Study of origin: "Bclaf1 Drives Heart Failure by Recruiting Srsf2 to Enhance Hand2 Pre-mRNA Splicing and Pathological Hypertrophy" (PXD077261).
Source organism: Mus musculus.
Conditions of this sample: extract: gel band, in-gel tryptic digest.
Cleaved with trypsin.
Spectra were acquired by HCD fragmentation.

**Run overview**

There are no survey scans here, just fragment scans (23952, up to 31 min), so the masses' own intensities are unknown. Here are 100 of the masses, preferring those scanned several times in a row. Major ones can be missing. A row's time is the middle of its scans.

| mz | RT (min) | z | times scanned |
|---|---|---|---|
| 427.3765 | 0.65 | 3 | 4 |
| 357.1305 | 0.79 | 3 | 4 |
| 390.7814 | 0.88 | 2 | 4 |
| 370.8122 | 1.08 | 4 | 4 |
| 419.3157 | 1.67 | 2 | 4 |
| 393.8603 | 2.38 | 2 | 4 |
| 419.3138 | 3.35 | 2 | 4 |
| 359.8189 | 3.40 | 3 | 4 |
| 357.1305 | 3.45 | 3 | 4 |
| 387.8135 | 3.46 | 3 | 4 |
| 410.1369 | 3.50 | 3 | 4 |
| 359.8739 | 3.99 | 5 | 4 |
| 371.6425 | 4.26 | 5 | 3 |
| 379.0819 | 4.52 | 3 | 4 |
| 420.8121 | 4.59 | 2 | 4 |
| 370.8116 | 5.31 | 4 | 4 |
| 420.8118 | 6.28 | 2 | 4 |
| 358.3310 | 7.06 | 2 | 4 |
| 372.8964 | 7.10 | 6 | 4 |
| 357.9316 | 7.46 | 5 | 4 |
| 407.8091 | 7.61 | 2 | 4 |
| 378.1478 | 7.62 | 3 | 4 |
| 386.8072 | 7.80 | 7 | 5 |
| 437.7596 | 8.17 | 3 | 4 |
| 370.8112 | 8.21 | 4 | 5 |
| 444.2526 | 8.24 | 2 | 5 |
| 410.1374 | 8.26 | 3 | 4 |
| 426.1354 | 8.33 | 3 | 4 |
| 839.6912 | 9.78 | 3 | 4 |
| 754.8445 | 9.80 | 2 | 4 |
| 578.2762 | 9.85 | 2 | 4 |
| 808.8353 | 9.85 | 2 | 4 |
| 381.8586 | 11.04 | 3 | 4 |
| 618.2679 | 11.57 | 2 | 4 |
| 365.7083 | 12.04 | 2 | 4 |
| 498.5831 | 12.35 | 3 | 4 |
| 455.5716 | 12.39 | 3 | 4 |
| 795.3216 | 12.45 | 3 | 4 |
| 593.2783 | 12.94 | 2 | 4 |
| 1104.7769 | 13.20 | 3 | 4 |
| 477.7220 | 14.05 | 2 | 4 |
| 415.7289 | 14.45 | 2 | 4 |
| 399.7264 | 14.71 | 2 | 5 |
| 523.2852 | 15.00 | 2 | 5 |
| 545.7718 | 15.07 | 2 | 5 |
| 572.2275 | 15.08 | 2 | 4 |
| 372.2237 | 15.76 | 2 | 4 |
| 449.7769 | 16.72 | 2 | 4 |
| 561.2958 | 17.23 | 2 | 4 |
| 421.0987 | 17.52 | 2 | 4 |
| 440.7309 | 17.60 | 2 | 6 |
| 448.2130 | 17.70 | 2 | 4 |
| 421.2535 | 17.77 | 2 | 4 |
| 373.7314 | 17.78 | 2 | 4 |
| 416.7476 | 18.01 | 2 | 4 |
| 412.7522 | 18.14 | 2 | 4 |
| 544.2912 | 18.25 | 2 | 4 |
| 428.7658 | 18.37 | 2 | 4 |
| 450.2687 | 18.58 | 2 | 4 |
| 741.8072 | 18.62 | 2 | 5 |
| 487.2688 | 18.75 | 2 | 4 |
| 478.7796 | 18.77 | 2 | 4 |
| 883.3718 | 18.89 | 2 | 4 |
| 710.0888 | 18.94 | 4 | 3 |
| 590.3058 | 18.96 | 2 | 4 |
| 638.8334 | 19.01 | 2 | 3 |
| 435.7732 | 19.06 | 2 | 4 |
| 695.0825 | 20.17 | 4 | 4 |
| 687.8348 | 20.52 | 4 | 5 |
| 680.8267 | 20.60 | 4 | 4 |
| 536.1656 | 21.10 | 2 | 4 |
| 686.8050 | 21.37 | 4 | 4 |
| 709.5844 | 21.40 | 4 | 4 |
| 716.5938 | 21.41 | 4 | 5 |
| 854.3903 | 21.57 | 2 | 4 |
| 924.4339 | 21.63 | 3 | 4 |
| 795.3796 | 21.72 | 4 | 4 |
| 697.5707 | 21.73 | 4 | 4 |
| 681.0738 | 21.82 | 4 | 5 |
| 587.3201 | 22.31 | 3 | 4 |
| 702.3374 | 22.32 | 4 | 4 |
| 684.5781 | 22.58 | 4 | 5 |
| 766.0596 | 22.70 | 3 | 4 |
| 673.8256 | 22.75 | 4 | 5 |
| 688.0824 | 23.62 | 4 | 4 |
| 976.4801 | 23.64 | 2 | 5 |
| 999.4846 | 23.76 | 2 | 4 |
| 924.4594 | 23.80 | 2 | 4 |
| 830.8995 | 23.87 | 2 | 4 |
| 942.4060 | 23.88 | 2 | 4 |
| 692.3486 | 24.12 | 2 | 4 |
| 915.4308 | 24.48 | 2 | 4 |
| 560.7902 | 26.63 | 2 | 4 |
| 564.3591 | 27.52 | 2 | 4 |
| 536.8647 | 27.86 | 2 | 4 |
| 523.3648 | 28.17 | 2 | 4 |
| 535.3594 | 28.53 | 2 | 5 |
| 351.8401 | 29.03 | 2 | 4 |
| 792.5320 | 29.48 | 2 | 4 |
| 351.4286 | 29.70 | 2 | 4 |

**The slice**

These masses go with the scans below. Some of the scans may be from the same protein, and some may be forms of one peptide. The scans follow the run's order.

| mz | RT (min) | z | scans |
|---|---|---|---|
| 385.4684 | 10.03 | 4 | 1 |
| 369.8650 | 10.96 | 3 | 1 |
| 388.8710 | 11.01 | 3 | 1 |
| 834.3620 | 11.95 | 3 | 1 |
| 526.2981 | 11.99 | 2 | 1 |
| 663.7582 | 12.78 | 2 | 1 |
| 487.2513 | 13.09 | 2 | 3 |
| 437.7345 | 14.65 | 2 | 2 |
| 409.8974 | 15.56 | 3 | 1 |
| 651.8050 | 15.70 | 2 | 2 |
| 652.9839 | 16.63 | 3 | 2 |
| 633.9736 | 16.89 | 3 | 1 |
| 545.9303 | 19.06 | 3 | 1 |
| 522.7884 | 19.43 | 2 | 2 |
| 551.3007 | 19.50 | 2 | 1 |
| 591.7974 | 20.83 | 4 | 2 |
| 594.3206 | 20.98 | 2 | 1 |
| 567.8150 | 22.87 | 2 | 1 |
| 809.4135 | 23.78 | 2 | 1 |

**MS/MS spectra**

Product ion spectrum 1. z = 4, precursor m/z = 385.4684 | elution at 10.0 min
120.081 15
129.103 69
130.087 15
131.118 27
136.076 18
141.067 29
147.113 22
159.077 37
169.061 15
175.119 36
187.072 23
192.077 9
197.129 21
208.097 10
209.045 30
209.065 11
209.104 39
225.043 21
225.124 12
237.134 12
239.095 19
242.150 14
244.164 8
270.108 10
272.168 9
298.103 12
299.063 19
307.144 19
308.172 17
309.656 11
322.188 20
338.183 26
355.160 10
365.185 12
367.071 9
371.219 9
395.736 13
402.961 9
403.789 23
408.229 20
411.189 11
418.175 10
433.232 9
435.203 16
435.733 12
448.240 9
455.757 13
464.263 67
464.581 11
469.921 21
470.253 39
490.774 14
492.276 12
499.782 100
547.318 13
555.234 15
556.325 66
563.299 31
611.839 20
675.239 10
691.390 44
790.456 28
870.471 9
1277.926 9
Ions assigned: y1 at 147.113; y2 at 307.144; y3 at 435.203; y4 at 563.299; y5 at 691.390; y6 at 790.456; y6++ at 395.736; y7++ at 464.263; y8++ at 499.782; y9++ at 556.325; y9+++ at 371.219; b2 at 242.150; y1-H2O at 129.103; y1-NH3 at 130.087; y3-NH3 at 418.175; y10-H2O++ at 611.839; b2-NH3 at 225.124; b4-NH3 at 411.189; int(AHV) at 308.172; int(IAH) at 322.188
ID: LQGEIAHVKKQC(cam)K, probability 99%
From: Keratin, type II cytoskeletal 2 epidermal (KRT2, P35908, Homo sapiens) (or a close relative), a common contaminant

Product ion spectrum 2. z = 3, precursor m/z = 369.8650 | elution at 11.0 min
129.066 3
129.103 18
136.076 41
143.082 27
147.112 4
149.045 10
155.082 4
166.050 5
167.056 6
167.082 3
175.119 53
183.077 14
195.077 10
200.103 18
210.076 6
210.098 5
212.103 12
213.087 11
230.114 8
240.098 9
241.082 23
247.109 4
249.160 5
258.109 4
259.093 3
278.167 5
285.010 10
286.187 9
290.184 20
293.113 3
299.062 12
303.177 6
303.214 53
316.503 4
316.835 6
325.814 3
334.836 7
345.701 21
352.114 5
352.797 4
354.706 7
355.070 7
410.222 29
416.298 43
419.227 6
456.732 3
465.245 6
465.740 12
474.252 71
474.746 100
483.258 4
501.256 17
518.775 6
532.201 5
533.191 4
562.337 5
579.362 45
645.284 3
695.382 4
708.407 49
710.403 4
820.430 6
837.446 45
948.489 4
Ions assigned: y1 at 175.119; y2 at 303.214; y3 at 416.298; y4 at 579.362; y4++ at 290.184; y5 at 708.407; y5++ at 354.706; y6 at 837.446; y6++ at 419.227; y7++ at 483.258; y8++ at 518.775; b2 at 143.082; y2-NH3 at 286.187; y4-NH3 at 562.337; y5-H2O++ at 345.701; y6-H2O++ at 410.222; y7-H2O++ at 474.252; y7-NH3++ at 474.746; int(AQ) at 200.103; int(QE-CO) at 230.114; int(QE-H2O) at 240.098; int(EE-H2O) at 241.082; int(QE) at 258.109; int(EE) at 259.093; int(EY) at 293.113; immonium Y at 136.076
ID: AAQEEYIKR, probability 99%
From: Fructose-bisphosphate aldolase A (Aldoa, P05064)

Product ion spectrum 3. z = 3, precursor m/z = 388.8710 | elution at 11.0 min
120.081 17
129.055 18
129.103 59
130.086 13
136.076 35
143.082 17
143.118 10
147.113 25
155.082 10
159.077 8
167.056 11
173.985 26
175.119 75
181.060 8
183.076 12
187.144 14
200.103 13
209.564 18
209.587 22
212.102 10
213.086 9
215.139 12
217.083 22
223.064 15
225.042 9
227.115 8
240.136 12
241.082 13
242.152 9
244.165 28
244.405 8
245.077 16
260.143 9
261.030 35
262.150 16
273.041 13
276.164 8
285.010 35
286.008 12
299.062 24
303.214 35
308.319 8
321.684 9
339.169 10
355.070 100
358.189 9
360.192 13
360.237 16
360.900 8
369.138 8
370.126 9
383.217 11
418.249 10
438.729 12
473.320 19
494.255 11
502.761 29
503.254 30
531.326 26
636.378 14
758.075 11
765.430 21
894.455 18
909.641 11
Relative to scan 2, this peptide measures about 57.02 Da heavier. Recurring here: scan 2's b2 and y1. Moved by the same mass, divided by the ion's charge: that scan's y2 to 360.237, y3 to 473.320, y4 to 636.378, y5 to 765.430, y5++ to 383.217.
Ions assigned: y1 at 175.119; y2 at 360.237; y3 at 473.320; y4 at 636.378; y5 at 765.430; y5++ at 383.217; y6 at 894.455; b2 at 143.082; y6-H2O++ at 438.729; y7-H2O++ at 502.761; y7-NH3++ at 503.254; immonium Y at 136.076
ID: AAQEEYIK(cam)R, probability 70%
From: Fructose-bisphosphate aldolase A (Aldoa, P05064), if the peptide is right

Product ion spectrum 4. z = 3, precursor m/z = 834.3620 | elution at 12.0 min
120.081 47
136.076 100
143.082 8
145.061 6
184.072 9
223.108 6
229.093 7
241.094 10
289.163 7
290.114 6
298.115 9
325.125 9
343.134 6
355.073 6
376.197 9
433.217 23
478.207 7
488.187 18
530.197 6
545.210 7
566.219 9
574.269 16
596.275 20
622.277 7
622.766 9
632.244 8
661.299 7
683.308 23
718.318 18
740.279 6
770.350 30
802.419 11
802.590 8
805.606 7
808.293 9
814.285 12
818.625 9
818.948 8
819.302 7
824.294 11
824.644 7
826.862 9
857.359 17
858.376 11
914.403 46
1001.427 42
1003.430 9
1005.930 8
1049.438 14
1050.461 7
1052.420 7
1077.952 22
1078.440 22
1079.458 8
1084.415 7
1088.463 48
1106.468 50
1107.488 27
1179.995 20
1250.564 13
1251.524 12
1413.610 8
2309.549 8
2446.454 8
Ions assigned: y3 at 289.163; y4 at 376.197; y5 at 433.217; y6 at 596.275; y7 at 683.308; y8 at 770.350; y9 at 857.359; y10 at 914.403; y11 at 1001.427; y12 at 1088.463; y13 at 1251.524; y23++ at 1005.930; y24++ at 1049.438; y25++ at 1077.952; y26++ at 1106.468; y27++ at 1179.995; b2 at 143.082; b16 at 1250.564; b17 at 1413.610; int(GS) at 145.061; immonium F at 120.081; immonium Y at 136.076
ID: AAFGGSGGRGSSSGGGYSSGSSSYGSGGR, probability 99%
From: Keratin, type II cytoskeletal 2 epidermal (KRT2, P35908, Homo sapiens) (or a close relative), a common contaminant

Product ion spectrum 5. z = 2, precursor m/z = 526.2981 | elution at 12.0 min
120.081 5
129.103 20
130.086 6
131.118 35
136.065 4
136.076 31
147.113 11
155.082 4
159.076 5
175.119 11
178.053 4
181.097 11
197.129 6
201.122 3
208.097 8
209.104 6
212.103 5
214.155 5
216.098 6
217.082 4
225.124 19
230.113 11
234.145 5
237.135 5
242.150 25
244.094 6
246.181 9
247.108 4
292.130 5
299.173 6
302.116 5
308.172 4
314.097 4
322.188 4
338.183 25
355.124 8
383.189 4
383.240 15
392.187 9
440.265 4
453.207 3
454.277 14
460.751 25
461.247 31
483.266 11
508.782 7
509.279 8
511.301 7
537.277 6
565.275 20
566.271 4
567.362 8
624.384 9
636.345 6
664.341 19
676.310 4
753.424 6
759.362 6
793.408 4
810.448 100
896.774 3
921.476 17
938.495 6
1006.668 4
Ions assigned: y1 at 147.113; y2 at 246.181; y3 at 383.240; y4 at 454.277; y5 at 567.362; y6 at 753.424; y7 at 810.448; b2 at 242.150; b3 at 299.173; y1-H2O at 129.103; y1-NH3 at 130.086; y8-NH3 at 921.476; y8-H2O++ at 460.751; y8-NH3++ at 461.247; b2-NH3 at 225.124; a2 at 214.155; int(AH) at 209.104; int(GE(cam)-CO) at 216.098; int(HV) at 237.135; int(GE(cam)) at 244.094; int(AHV) at 308.172; int(IAH) at 322.188
ID: LQGE(cam)IAHVK, probability 60%; alternatively LQGEIAH(cam)VK, probability 15%
From: Keratin, type II cytoskeletal 2 epidermal (KRT2, P35908, Homo sapiens) (or a close relative), a common contaminant, if the peptide is right

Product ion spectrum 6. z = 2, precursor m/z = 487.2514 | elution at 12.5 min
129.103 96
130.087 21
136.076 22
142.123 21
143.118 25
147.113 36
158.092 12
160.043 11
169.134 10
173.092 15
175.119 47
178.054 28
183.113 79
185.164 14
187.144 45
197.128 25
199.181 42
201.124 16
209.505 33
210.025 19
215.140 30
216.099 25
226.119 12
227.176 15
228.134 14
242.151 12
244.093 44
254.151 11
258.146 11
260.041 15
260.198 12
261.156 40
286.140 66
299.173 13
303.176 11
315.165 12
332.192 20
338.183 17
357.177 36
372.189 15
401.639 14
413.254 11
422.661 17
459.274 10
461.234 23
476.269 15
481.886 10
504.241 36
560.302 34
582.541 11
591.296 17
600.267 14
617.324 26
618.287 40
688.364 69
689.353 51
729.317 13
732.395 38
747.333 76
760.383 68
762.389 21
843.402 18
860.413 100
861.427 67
Ions assigned: y1 at 147.113; y2 at 261.156; y4 at 504.241; y5 at 617.324; y6 at 688.364; y7 at 860.413; b2 at 286.140; b3 at 357.177; y1-H2O at 129.103; y1-NH3 at 130.087; y3-H2O at 372.189; a2 at 258.146; int(ALN) at 299.173
ID: ID(cam)ALNENK, probability 75%; alternatively (cam)-IDALNENK, probability 15%
From: Beta-lactoglobulin (LGB, P02754, Bos taurus), a common contaminant

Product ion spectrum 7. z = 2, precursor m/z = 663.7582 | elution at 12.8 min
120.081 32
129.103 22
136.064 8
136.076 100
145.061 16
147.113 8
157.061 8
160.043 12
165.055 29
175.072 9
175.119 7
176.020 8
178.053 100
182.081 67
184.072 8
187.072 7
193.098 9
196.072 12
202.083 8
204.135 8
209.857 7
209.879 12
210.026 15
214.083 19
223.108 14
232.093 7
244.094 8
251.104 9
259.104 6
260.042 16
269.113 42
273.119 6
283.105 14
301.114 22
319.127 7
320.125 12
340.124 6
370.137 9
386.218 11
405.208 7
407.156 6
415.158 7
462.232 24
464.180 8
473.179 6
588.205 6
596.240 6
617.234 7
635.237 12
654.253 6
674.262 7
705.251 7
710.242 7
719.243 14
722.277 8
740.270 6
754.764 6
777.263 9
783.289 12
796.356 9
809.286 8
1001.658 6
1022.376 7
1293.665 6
Ions assigned: y1 at 182.081; y2 at 269.113; y7 at 674.262; b2 at 145.061; b3 at 232.093; b4 at 319.127; y2-H2O at 251.104; b3-H2O at 214.083; b4-H2O at 301.114; b6-H2O at 415.158; b8-H2O at 635.237; b9-H2O at 722.277; int(SGG-H2O) at 184.072; int(SGG) at 202.083; int(SGGG) at 259.104; immonium Y at 136.076
ID: GSSSGGGYSSGSSSY, probability 99%
From: Keratin, type II cytoskeletal 2 epidermal (KRT2, P35908, Homo sapiens) (or a close relative), a common contaminant

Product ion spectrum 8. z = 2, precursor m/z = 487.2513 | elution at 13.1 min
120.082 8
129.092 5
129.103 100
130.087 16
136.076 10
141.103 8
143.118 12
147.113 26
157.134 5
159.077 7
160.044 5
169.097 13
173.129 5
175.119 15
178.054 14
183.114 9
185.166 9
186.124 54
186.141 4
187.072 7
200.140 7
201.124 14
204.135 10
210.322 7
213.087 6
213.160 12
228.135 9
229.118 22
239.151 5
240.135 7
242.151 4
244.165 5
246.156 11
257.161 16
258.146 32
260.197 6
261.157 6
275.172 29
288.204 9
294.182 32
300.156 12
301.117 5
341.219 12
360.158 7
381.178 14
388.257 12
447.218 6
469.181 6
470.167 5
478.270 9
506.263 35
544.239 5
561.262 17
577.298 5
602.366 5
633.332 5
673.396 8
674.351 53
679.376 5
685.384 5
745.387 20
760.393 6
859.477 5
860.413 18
Ions assigned: y1 at 147.113; y2 at 261.157; y3 at 447.218; y4 at 561.262; y5 at 674.351; y6 at 745.387; y7 at 860.413; b2 at 229.118; b3 at 300.156; y1-H2O at 129.103; y1-NH3 at 130.087; y4-NH3 at 544.239; a2 at 201.124
ID: IDALNE(cam)NK, probability 90%
From: Beta-lactoglobulin (LGB, P02754, Bos taurus), a common contaminant

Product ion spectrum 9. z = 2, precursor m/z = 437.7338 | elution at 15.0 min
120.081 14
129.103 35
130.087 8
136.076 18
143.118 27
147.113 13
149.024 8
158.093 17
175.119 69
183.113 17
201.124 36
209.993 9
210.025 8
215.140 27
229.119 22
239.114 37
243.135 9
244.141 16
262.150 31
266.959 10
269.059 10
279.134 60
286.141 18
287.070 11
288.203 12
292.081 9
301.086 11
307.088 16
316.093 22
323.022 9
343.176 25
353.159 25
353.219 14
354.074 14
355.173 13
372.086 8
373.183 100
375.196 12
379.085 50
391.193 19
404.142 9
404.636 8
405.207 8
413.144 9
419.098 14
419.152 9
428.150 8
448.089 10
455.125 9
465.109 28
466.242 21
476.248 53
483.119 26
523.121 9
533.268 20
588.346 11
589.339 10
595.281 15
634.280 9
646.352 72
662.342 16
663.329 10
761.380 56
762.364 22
Ions assigned: y1 at 175.119; y3 at 375.196; y4 at 476.248; y5 at 589.339; y6 at 646.352; y7 at 761.380; b2 at 229.119; b3 at 286.141; y1-NH3 at 158.093; a2 at 201.124
ID: LDGITAER, probability 50%; alternatively LDGLTAER, probability 50%
From: Keratin, type II cytoskeletal 2 epidermal (KRT2, P35908, Homo sapiens) (or a close relative), a common contaminant

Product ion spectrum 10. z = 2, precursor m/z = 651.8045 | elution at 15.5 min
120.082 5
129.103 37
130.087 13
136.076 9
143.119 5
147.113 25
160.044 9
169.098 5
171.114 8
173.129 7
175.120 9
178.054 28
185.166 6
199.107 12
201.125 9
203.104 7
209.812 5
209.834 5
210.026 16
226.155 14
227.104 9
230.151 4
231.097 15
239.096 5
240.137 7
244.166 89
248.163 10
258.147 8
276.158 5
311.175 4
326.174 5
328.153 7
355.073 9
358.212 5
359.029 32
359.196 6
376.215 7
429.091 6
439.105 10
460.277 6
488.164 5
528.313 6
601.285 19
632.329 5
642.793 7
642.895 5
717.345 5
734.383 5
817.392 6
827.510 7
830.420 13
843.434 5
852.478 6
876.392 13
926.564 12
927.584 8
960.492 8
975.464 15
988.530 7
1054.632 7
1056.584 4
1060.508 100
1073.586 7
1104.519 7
Ions assigned: y1 at 147.113; y2 at 276.158; y4 at 460.277; y7 at 876.392; y8 at 975.464; y9 at 1104.519; y10++ at 601.285; b2 at 199.107; b3 at 328.153; y1-H2O at 129.103; y1-NH3 at 130.087; y2-H2O at 258.147; a2 at 171.114; precursor-H2O++ at 642.793
ID: TPEVDDE(cam)ALEK, probability 25%; alternatively TPEVD(cam)DEALEK, probability 25%; alternatively TPEVDD(cam)EALEK, probability 25%
From: Beta-lactoglobulin (LGB, P02754, Bos taurus), a common contaminant, if the peptide is right

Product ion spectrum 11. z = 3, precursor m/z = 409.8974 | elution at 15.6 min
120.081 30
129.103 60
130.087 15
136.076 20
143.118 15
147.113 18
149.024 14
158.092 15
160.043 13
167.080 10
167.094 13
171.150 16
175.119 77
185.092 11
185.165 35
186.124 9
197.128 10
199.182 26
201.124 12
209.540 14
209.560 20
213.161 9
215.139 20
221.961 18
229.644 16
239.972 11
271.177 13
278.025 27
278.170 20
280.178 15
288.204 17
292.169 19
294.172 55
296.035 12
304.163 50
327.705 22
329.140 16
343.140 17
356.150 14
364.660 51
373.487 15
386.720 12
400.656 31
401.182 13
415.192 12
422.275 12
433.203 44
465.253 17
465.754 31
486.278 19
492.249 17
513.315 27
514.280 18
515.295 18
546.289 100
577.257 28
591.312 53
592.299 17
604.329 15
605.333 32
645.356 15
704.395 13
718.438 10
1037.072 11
Ions assigned: y1 at 175.119; y2 at 304.163; y3 at 433.203; y4 at 546.289; y5 at 645.356; b4 at 486.278; b5++ at 292.169; y1-NH3 at 158.092; y3-H2O at 415.192; b4-CH4SO at 422.275
ID: LKM(ox)PPVLEER, probability 90%
From: Small ribosomal subunit protein mS22 (Mrps22, Q9CXW2)

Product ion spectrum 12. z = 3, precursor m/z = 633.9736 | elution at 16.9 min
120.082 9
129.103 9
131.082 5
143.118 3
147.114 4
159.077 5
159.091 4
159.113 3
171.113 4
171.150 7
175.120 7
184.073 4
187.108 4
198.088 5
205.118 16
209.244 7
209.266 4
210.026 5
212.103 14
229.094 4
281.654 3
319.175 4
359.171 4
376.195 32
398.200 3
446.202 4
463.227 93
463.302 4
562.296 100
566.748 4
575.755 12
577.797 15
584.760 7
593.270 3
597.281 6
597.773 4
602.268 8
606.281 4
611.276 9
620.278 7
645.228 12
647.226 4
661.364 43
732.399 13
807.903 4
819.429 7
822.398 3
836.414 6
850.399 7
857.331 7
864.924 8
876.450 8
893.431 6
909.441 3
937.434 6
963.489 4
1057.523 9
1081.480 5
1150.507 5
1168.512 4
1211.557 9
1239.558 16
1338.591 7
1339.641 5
Ions assigned: y1 at 175.120; y3 at 319.175; y4 at 376.195; y5 at 463.227; y6 at 562.296; y6++ at 281.654; y7 at 661.364; y8 at 732.399; y9 at 819.429; y10 at 876.450; y11 at 963.489; y17++ at 807.903; y18++ at 836.414; y19++ at 864.924; y20++ at 893.431; b4 at 229.094; b10 at 850.399; b11 at 937.434; b13 at 1081.480; b14 at 1168.512; b14++ at 584.760; b15 at 1239.558; b15++ at 620.278; y4-NH3 at 359.171; y5-NH3 at 446.202; b14-H2O at 1150.507; b14-H2O++ at 575.755; b15-H2O++ at 611.276; a10 at 822.398; a15 at 1211.557; int(SA-CO) at 131.082; int(AV-CO) at 143.118; int(SA) at 159.077; int(VS-CO) at 159.113; int(AV) at 171.113; int(VS) at 187.108; immonium F at 120.082
ID: GGGGGGFRGFSSGSAVVSGGSR, probability 99%
From: Keratin, type II cytoskeletal 2 epidermal (KRT2, P35908, Homo sapiens) (or a close relative), a common contaminant

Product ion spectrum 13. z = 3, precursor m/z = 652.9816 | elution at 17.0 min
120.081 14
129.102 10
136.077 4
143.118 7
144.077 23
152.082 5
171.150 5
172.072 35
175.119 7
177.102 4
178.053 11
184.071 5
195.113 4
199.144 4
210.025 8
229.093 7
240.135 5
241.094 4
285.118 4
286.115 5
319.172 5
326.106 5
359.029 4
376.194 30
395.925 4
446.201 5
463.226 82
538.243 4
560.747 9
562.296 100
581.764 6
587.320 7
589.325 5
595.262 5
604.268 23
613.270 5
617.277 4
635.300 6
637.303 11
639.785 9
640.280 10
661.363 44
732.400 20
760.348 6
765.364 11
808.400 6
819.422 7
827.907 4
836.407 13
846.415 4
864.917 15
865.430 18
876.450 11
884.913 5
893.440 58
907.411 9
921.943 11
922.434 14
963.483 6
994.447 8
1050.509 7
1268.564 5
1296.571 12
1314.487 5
Against scan 12, this peptide measures about 57.02 Da heavier. The peaks in common include that scan's y6, y7, y8, y10, y11, y18++, y19++ and y20++. Shifted by that mass, divided by the ion's charge: scan 12's b4 to 286.115, b10 to 907.411, b11 to 994.447, b14++ to 613.270, b15 to 1296.571.
Ions assigned: y1 at 175.119; y3 at 319.172; y4 at 376.194; y5 at 463.226; y6 at 562.296; y7 at 661.363; y8 at 732.400; y10 at 876.450; y11 at 963.483; y12 at 1050.509; y18++ at 836.407; y19++ at 864.917; y20++ at 893.440; y21++ at 921.943; b2 at 172.072; b3 at 229.093; b4 at 286.115; b9 at 760.348; b10 at 907.411; b11 at 994.447; b14++ at 613.270; b15 at 1296.571; y5-NH3 at 446.201; y18-NH3++ at 827.907; y20-NH3++ at 884.913; b13-H2O++ at 560.747; b14-H2O++ at 604.268; b15-H2O++ at 639.785; b15-NH3++ at 640.280; a2 at 144.077; int(VV-CO) at 171.150; int(VV) at 199.144; immonium F at 120.081
ID: (cam)-GGGGGGFRGFSSGSAVVSGGSR, probability 65%
From: Keratin, type II cytoskeletal 2 epidermal (KRT2, P35908, Homo sapiens) (or a close relative), a common contaminant, if the peptide is right

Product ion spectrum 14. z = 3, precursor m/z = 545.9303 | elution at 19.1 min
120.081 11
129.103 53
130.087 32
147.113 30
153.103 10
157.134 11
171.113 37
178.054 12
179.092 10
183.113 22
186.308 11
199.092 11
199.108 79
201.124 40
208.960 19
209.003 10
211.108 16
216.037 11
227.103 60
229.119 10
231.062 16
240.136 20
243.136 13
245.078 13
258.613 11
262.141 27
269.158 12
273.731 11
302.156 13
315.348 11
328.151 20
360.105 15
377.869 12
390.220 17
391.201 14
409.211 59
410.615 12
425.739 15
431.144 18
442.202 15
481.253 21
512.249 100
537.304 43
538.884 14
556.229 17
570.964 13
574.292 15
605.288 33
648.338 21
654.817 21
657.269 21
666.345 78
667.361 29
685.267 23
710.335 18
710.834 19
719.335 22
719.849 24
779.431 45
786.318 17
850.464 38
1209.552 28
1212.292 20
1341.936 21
Ions assigned: y1 at 147.113; y2 at 262.141; y3 at 409.211; y4 at 537.304; y4++ at 269.158; y5 at 666.345; y6 at 779.431; y6++ at 390.220; y7 at 850.464; y7++ at 425.739; y10 at 1209.552; y10++ at 605.288; y11++ at 654.817; y12++ at 719.335; y13+++ at 512.249; b2 at 199.108; b3 at 328.151; b6 at 657.269; b7 at 786.318; y1-H2O at 129.103; y1-NH3 at 130.087; y3-H2O at 391.201; y5-H2O at 648.338; y8-H2O++ at 481.253; y12-H2O++ at 710.335; y12-NH3++ at 710.834; a2 at 171.113; int(EV-CO) at 201.124; int(EV-H2O) at 211.108; int(PE) at 227.103; int(EV) at 229.119; int(DD) at 231.062; int(LE) at 243.136; int(DE) at 245.078; int(DDE) at 360.105; int(DDEA) at 431.144; int(PEVDD) at 556.229; int(PEVDDE) at 685.267; immonium F at 120.081
ID: TPEVDDEALEKFDK, probability 99%
From: Beta-lactoglobulin (LGB, P02754, Bos taurus), a common contaminant

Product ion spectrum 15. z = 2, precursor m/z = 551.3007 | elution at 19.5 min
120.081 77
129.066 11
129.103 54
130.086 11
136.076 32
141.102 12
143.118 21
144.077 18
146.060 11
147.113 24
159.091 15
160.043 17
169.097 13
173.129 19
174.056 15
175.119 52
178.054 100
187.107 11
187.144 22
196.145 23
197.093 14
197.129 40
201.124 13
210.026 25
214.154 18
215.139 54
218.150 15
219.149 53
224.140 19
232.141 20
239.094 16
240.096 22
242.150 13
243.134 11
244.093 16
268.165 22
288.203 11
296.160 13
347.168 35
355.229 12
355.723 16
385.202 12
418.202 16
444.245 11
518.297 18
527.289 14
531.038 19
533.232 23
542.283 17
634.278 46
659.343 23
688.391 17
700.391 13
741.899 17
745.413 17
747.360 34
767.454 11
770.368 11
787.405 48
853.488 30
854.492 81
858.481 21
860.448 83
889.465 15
Ions assigned: y1 at 175.119; y2 at 347.168; y4 at 533.232; y5 at 634.278; y6 at 747.360; y7 at 860.448; b2 at 242.150; b3 at 355.229; b2-H2O at 224.140; a2 at 214.154
ID: QLLLTADD(cam)R, probability 70%
From: Fructose-bisphosphate aldolase A (Aldoa, P05064), if the peptide is right

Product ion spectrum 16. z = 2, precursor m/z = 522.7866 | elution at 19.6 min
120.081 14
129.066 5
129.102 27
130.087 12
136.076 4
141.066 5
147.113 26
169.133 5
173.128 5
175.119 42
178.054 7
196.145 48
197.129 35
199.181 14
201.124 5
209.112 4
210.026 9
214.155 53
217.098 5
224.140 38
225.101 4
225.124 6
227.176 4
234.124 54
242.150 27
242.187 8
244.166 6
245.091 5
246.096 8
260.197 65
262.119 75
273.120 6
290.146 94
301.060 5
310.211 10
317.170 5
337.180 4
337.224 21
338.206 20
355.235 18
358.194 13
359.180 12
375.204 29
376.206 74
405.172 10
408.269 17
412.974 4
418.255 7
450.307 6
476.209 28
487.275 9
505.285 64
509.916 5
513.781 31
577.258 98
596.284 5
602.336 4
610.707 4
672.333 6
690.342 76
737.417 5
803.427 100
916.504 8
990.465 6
Ions assigned: y1 at 175.119; y2 at 290.146; y3 at 405.172; y4 at 476.209; y5 at 577.258; y6 at 690.342; y7 at 803.427; y8 at 916.504; b2 at 242.150; b3 at 355.235; y2-NH3 at 273.120; y6-H2O at 672.333; b2-H2O at 224.140; b2-NH3 at 225.124; b3-H2O at 337.224; b3-NH3 at 338.206; b4-H2O at 450.307; b7-H2O at 737.417; a2 at 214.155; precursor-H2O++ at 513.781; int(LL-CO) at 199.181; int(LL) at 227.176
ID: QLLLTADDR, probability 99%
From: Fructose-bisphosphate aldolase A (Aldoa, P05064)

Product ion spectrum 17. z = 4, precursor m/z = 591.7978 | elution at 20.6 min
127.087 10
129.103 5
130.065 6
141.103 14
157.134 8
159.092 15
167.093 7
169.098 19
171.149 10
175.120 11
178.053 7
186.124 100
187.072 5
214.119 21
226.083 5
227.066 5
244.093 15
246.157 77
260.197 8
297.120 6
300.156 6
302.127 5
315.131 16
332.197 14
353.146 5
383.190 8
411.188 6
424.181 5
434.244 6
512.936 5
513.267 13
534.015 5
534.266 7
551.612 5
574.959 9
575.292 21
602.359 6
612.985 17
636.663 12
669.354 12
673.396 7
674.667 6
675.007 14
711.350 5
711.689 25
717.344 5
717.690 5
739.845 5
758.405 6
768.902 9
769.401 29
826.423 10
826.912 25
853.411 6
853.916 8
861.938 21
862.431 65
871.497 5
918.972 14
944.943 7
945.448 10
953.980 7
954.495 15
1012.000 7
Ions assigned: y1 at 175.120; y2 at 246.157; y5 at 602.359; y6 at 673.396; y7++ at 434.244; y11++ at 669.354; y13++ at 769.401; y13+++ at 513.267; y14++ at 826.912; y14+++ at 551.612; y15++ at 862.431; y15+++ at 575.292; y16++ at 918.972; y16+++ at 612.985; y17++ at 954.495; y17+++ at 636.663; y18++ at 1012.000; y18+++ at 675.007; y19+++ at 717.690; b2 at 214.119; y15-NH3++ at 853.916; a2 at 186.124; int(DA) at 187.072; int(QD) at 244.093; int(DAI) at 300.156; int(QDA) at 315.131
ID: NVQDAIADAEQRGEH(cam)ALKDAR, probability 85%
From: Keratin, type II cytoskeletal 2 epidermal (KRT2, P35908, Homo sapiens) (or a close relative), a common contaminant

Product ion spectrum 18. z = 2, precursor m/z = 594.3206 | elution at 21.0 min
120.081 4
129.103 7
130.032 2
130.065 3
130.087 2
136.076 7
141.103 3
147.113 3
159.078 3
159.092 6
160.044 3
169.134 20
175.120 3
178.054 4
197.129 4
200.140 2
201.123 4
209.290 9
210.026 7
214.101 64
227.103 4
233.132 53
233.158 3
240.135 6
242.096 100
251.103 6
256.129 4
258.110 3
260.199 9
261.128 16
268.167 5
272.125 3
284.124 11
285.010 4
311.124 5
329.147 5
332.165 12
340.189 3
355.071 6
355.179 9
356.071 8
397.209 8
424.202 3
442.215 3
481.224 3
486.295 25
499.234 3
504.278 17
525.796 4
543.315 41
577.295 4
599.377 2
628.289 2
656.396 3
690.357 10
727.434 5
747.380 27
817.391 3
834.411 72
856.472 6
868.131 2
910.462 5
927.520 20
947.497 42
Ions assigned: y1 at 147.113; y2 at 260.199; y4 at 543.315; y5 at 656.396; y6 at 727.434; y7 at 856.472; y8 at 927.520; b2 at 261.128; b3 at 332.165; y1-H2O at 129.103; y1-NH3 at 130.087; b2-CH4SO at 197.129; b3-CH4SO at 268.167; b4-CH4SO at 397.209; a2 at 233.132; int(AEA) at 272.125
ID: M(ox)IAEAIPE(cam)LK, probability 70%
From: Malate dehydrogenase, mitochondrial (Mdh2, P08249), if the peptide is right

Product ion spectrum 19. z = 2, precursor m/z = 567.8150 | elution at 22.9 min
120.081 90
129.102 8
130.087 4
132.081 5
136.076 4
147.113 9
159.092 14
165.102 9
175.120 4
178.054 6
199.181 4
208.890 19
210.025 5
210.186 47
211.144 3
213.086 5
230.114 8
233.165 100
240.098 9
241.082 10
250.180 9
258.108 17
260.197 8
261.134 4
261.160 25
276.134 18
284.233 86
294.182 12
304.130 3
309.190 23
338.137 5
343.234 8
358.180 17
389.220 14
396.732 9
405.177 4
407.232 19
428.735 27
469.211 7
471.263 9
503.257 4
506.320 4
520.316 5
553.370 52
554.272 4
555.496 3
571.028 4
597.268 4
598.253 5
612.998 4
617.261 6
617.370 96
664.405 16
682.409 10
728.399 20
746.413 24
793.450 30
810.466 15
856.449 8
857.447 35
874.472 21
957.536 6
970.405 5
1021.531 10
Ions assigned: y1 at 147.113; y2 at 260.197; y3 at 407.232; y4 at 520.316; y5 at 617.370; y5++ at 309.190; y6 at 746.413; y7 at 874.472; y8 at 1021.531; b2 at 261.160; b3 at 389.220; b6 at 728.399; y1-H2O at 129.102; y1-NH3 at 130.087; y3-CH4SO at 343.234; y5-CH4SO at 553.370; y6-CH4SO at 682.409; y7-NH3 at 857.447; y7-H2O++ at 428.735; y8-CH4SO at 957.536; a2 at 233.165; int(PL) at 211.144; int(QE-CO) at 230.114; int(QE-H2O) at 240.098; int(QE) at 258.108; int(FQ) at 276.134; int(PLM(ox)) at 358.180; int(FQE) at 405.177; int(PLM(ox)L) at 471.263; immonium F at 120.081
ID: LFQEPLM(ox)LK, probability 99%
From: Procathepsin L (Ctsl, P06797)

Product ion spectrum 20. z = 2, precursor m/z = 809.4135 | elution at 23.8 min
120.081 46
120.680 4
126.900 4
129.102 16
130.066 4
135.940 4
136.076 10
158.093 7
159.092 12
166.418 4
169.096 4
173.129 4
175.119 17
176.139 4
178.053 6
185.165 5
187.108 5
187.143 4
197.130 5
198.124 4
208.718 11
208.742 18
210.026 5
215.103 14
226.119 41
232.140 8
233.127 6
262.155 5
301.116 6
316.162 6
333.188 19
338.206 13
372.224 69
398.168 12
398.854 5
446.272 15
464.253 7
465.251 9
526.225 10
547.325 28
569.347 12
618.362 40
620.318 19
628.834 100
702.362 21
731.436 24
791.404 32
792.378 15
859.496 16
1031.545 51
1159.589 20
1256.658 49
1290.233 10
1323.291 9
Ions assigned: y1 at 175.119; y2 at 232.140; y3 at 333.188; y4 at 446.272; y5 at 547.325; y6 at 618.362; y7 at 731.436; y8 at 859.496; y9 at 1031.545; y10 at 1159.589; y11 at 1256.658; y11++ at 628.834; y12++ at 702.362; b2 at 215.103; y1-NH3 at 158.093; y3-NH3 at 316.162; y11-NH3++ at 620.318; a2 at 187.108; int(PQ-CO) at 198.124; int(PQ) at 226.119; int(QD(cam)) at 301.116; int(PQD(cam)) at 398.168; int(PQD(cam)Q) at 526.225; immonium F at 120.081
ID: VDFPQD(cam)QLATLTGR, probability 90%
From: Malate dehydrogenase, mitochondrial (Mdh2, P08249)

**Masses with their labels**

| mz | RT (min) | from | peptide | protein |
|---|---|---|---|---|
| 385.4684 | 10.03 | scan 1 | LQGEIAHVKKQC(cam)K | KRT2 of Homo sapiens (or a close relative), a contaminant |
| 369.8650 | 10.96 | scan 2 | AAQEEYIKR | Aldoa |
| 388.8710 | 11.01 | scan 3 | AAQEEYIK(cam)R (uncertain) | Aldoa, if the peptide is right |
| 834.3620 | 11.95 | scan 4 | AAFGGSGGRGSSSGGGYSSGSSSYGSGGR | KRT2 of Homo sapiens (or a close relative), a contaminant |
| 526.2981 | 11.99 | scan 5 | LQGE(cam)IAHVK (uncertain) | KRT2 of Homo sapiens (or a close relative), a contaminant, if the peptide is right |
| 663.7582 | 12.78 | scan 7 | GSSSGGGYSSGSSSY | KRT2 of Homo sapiens (or a close relative), a contaminant |
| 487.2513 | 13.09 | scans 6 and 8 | IDALNE(cam)NK | LGB of Bos taurus, a contaminant |
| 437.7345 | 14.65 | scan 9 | LDGITAER (I or L uncertain) | KRT2 of Homo sapiens (or a close relative), a contaminant |
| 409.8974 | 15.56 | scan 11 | LKM(ox)PPVLEER | Mrps22 |
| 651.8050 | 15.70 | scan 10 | TPEVDDE(cam)ALEK (only a guess) | LGB of Bos taurus, a contaminant, if the peptide is right |
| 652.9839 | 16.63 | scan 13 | (cam)-GGGGGGFRGFSSGSAVVSGGSR (uncertain) | KRT2 of Homo sapiens (or a close relative), a contaminant, if the peptide is right |
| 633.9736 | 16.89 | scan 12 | GGGGGGFRGFSSGSAVVSGGSR | KRT2 of Homo sapiens (or a close relative), a contaminant |
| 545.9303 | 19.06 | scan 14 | TPEVDDEALEKFDK | LGB of Bos taurus, a contaminant |
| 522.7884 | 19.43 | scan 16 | QLLLTADDR | Aldoa |
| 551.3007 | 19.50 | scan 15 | QLLLTADD(cam)R (uncertain) | Aldoa, if the peptide is right |
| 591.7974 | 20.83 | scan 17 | NVQDAIADAEQRGEH(cam)ALKDAR | KRT2 of Homo sapiens (or a close relative), a contaminant |
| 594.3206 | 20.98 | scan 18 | M(ox)IAEAIPE(cam)LK (uncertain) | Mdh2, if the peptide is right |
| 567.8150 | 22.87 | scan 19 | LFQEPLM(ox)LK | Ctsl |
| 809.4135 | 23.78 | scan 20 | VDFPQD(cam)QLATLTGR | Mdh2 |

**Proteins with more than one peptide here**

- Scans 1, 4, 7, 9, 12 and 17: 6 peptides of Keratin, type II cytoskeletal 2 epidermal (KRT2, P35908, Homo sapiens), a common contaminant. These scans cover residues 13-34, 240-247, 406-439 and 516-544 of its 639 residues. Scans 5 and 13 may belong here too.
- Scans 2 and 16: 2 peptides of Fructose-bisphosphate aldolase A (Aldoa, P05064). These scans cover residues 61-69 and 323-331 of its 364 residues. Scans 3 and 15 may belong here too.
- Scans 6, 8 and 14: 2 peptides of Beta-lactoglobulin (LGB, P02754, Bos taurus), a common contaminant. These scans cover residues 100-107 and 141-154 of its 178 residues. Scan 10 may belong here too.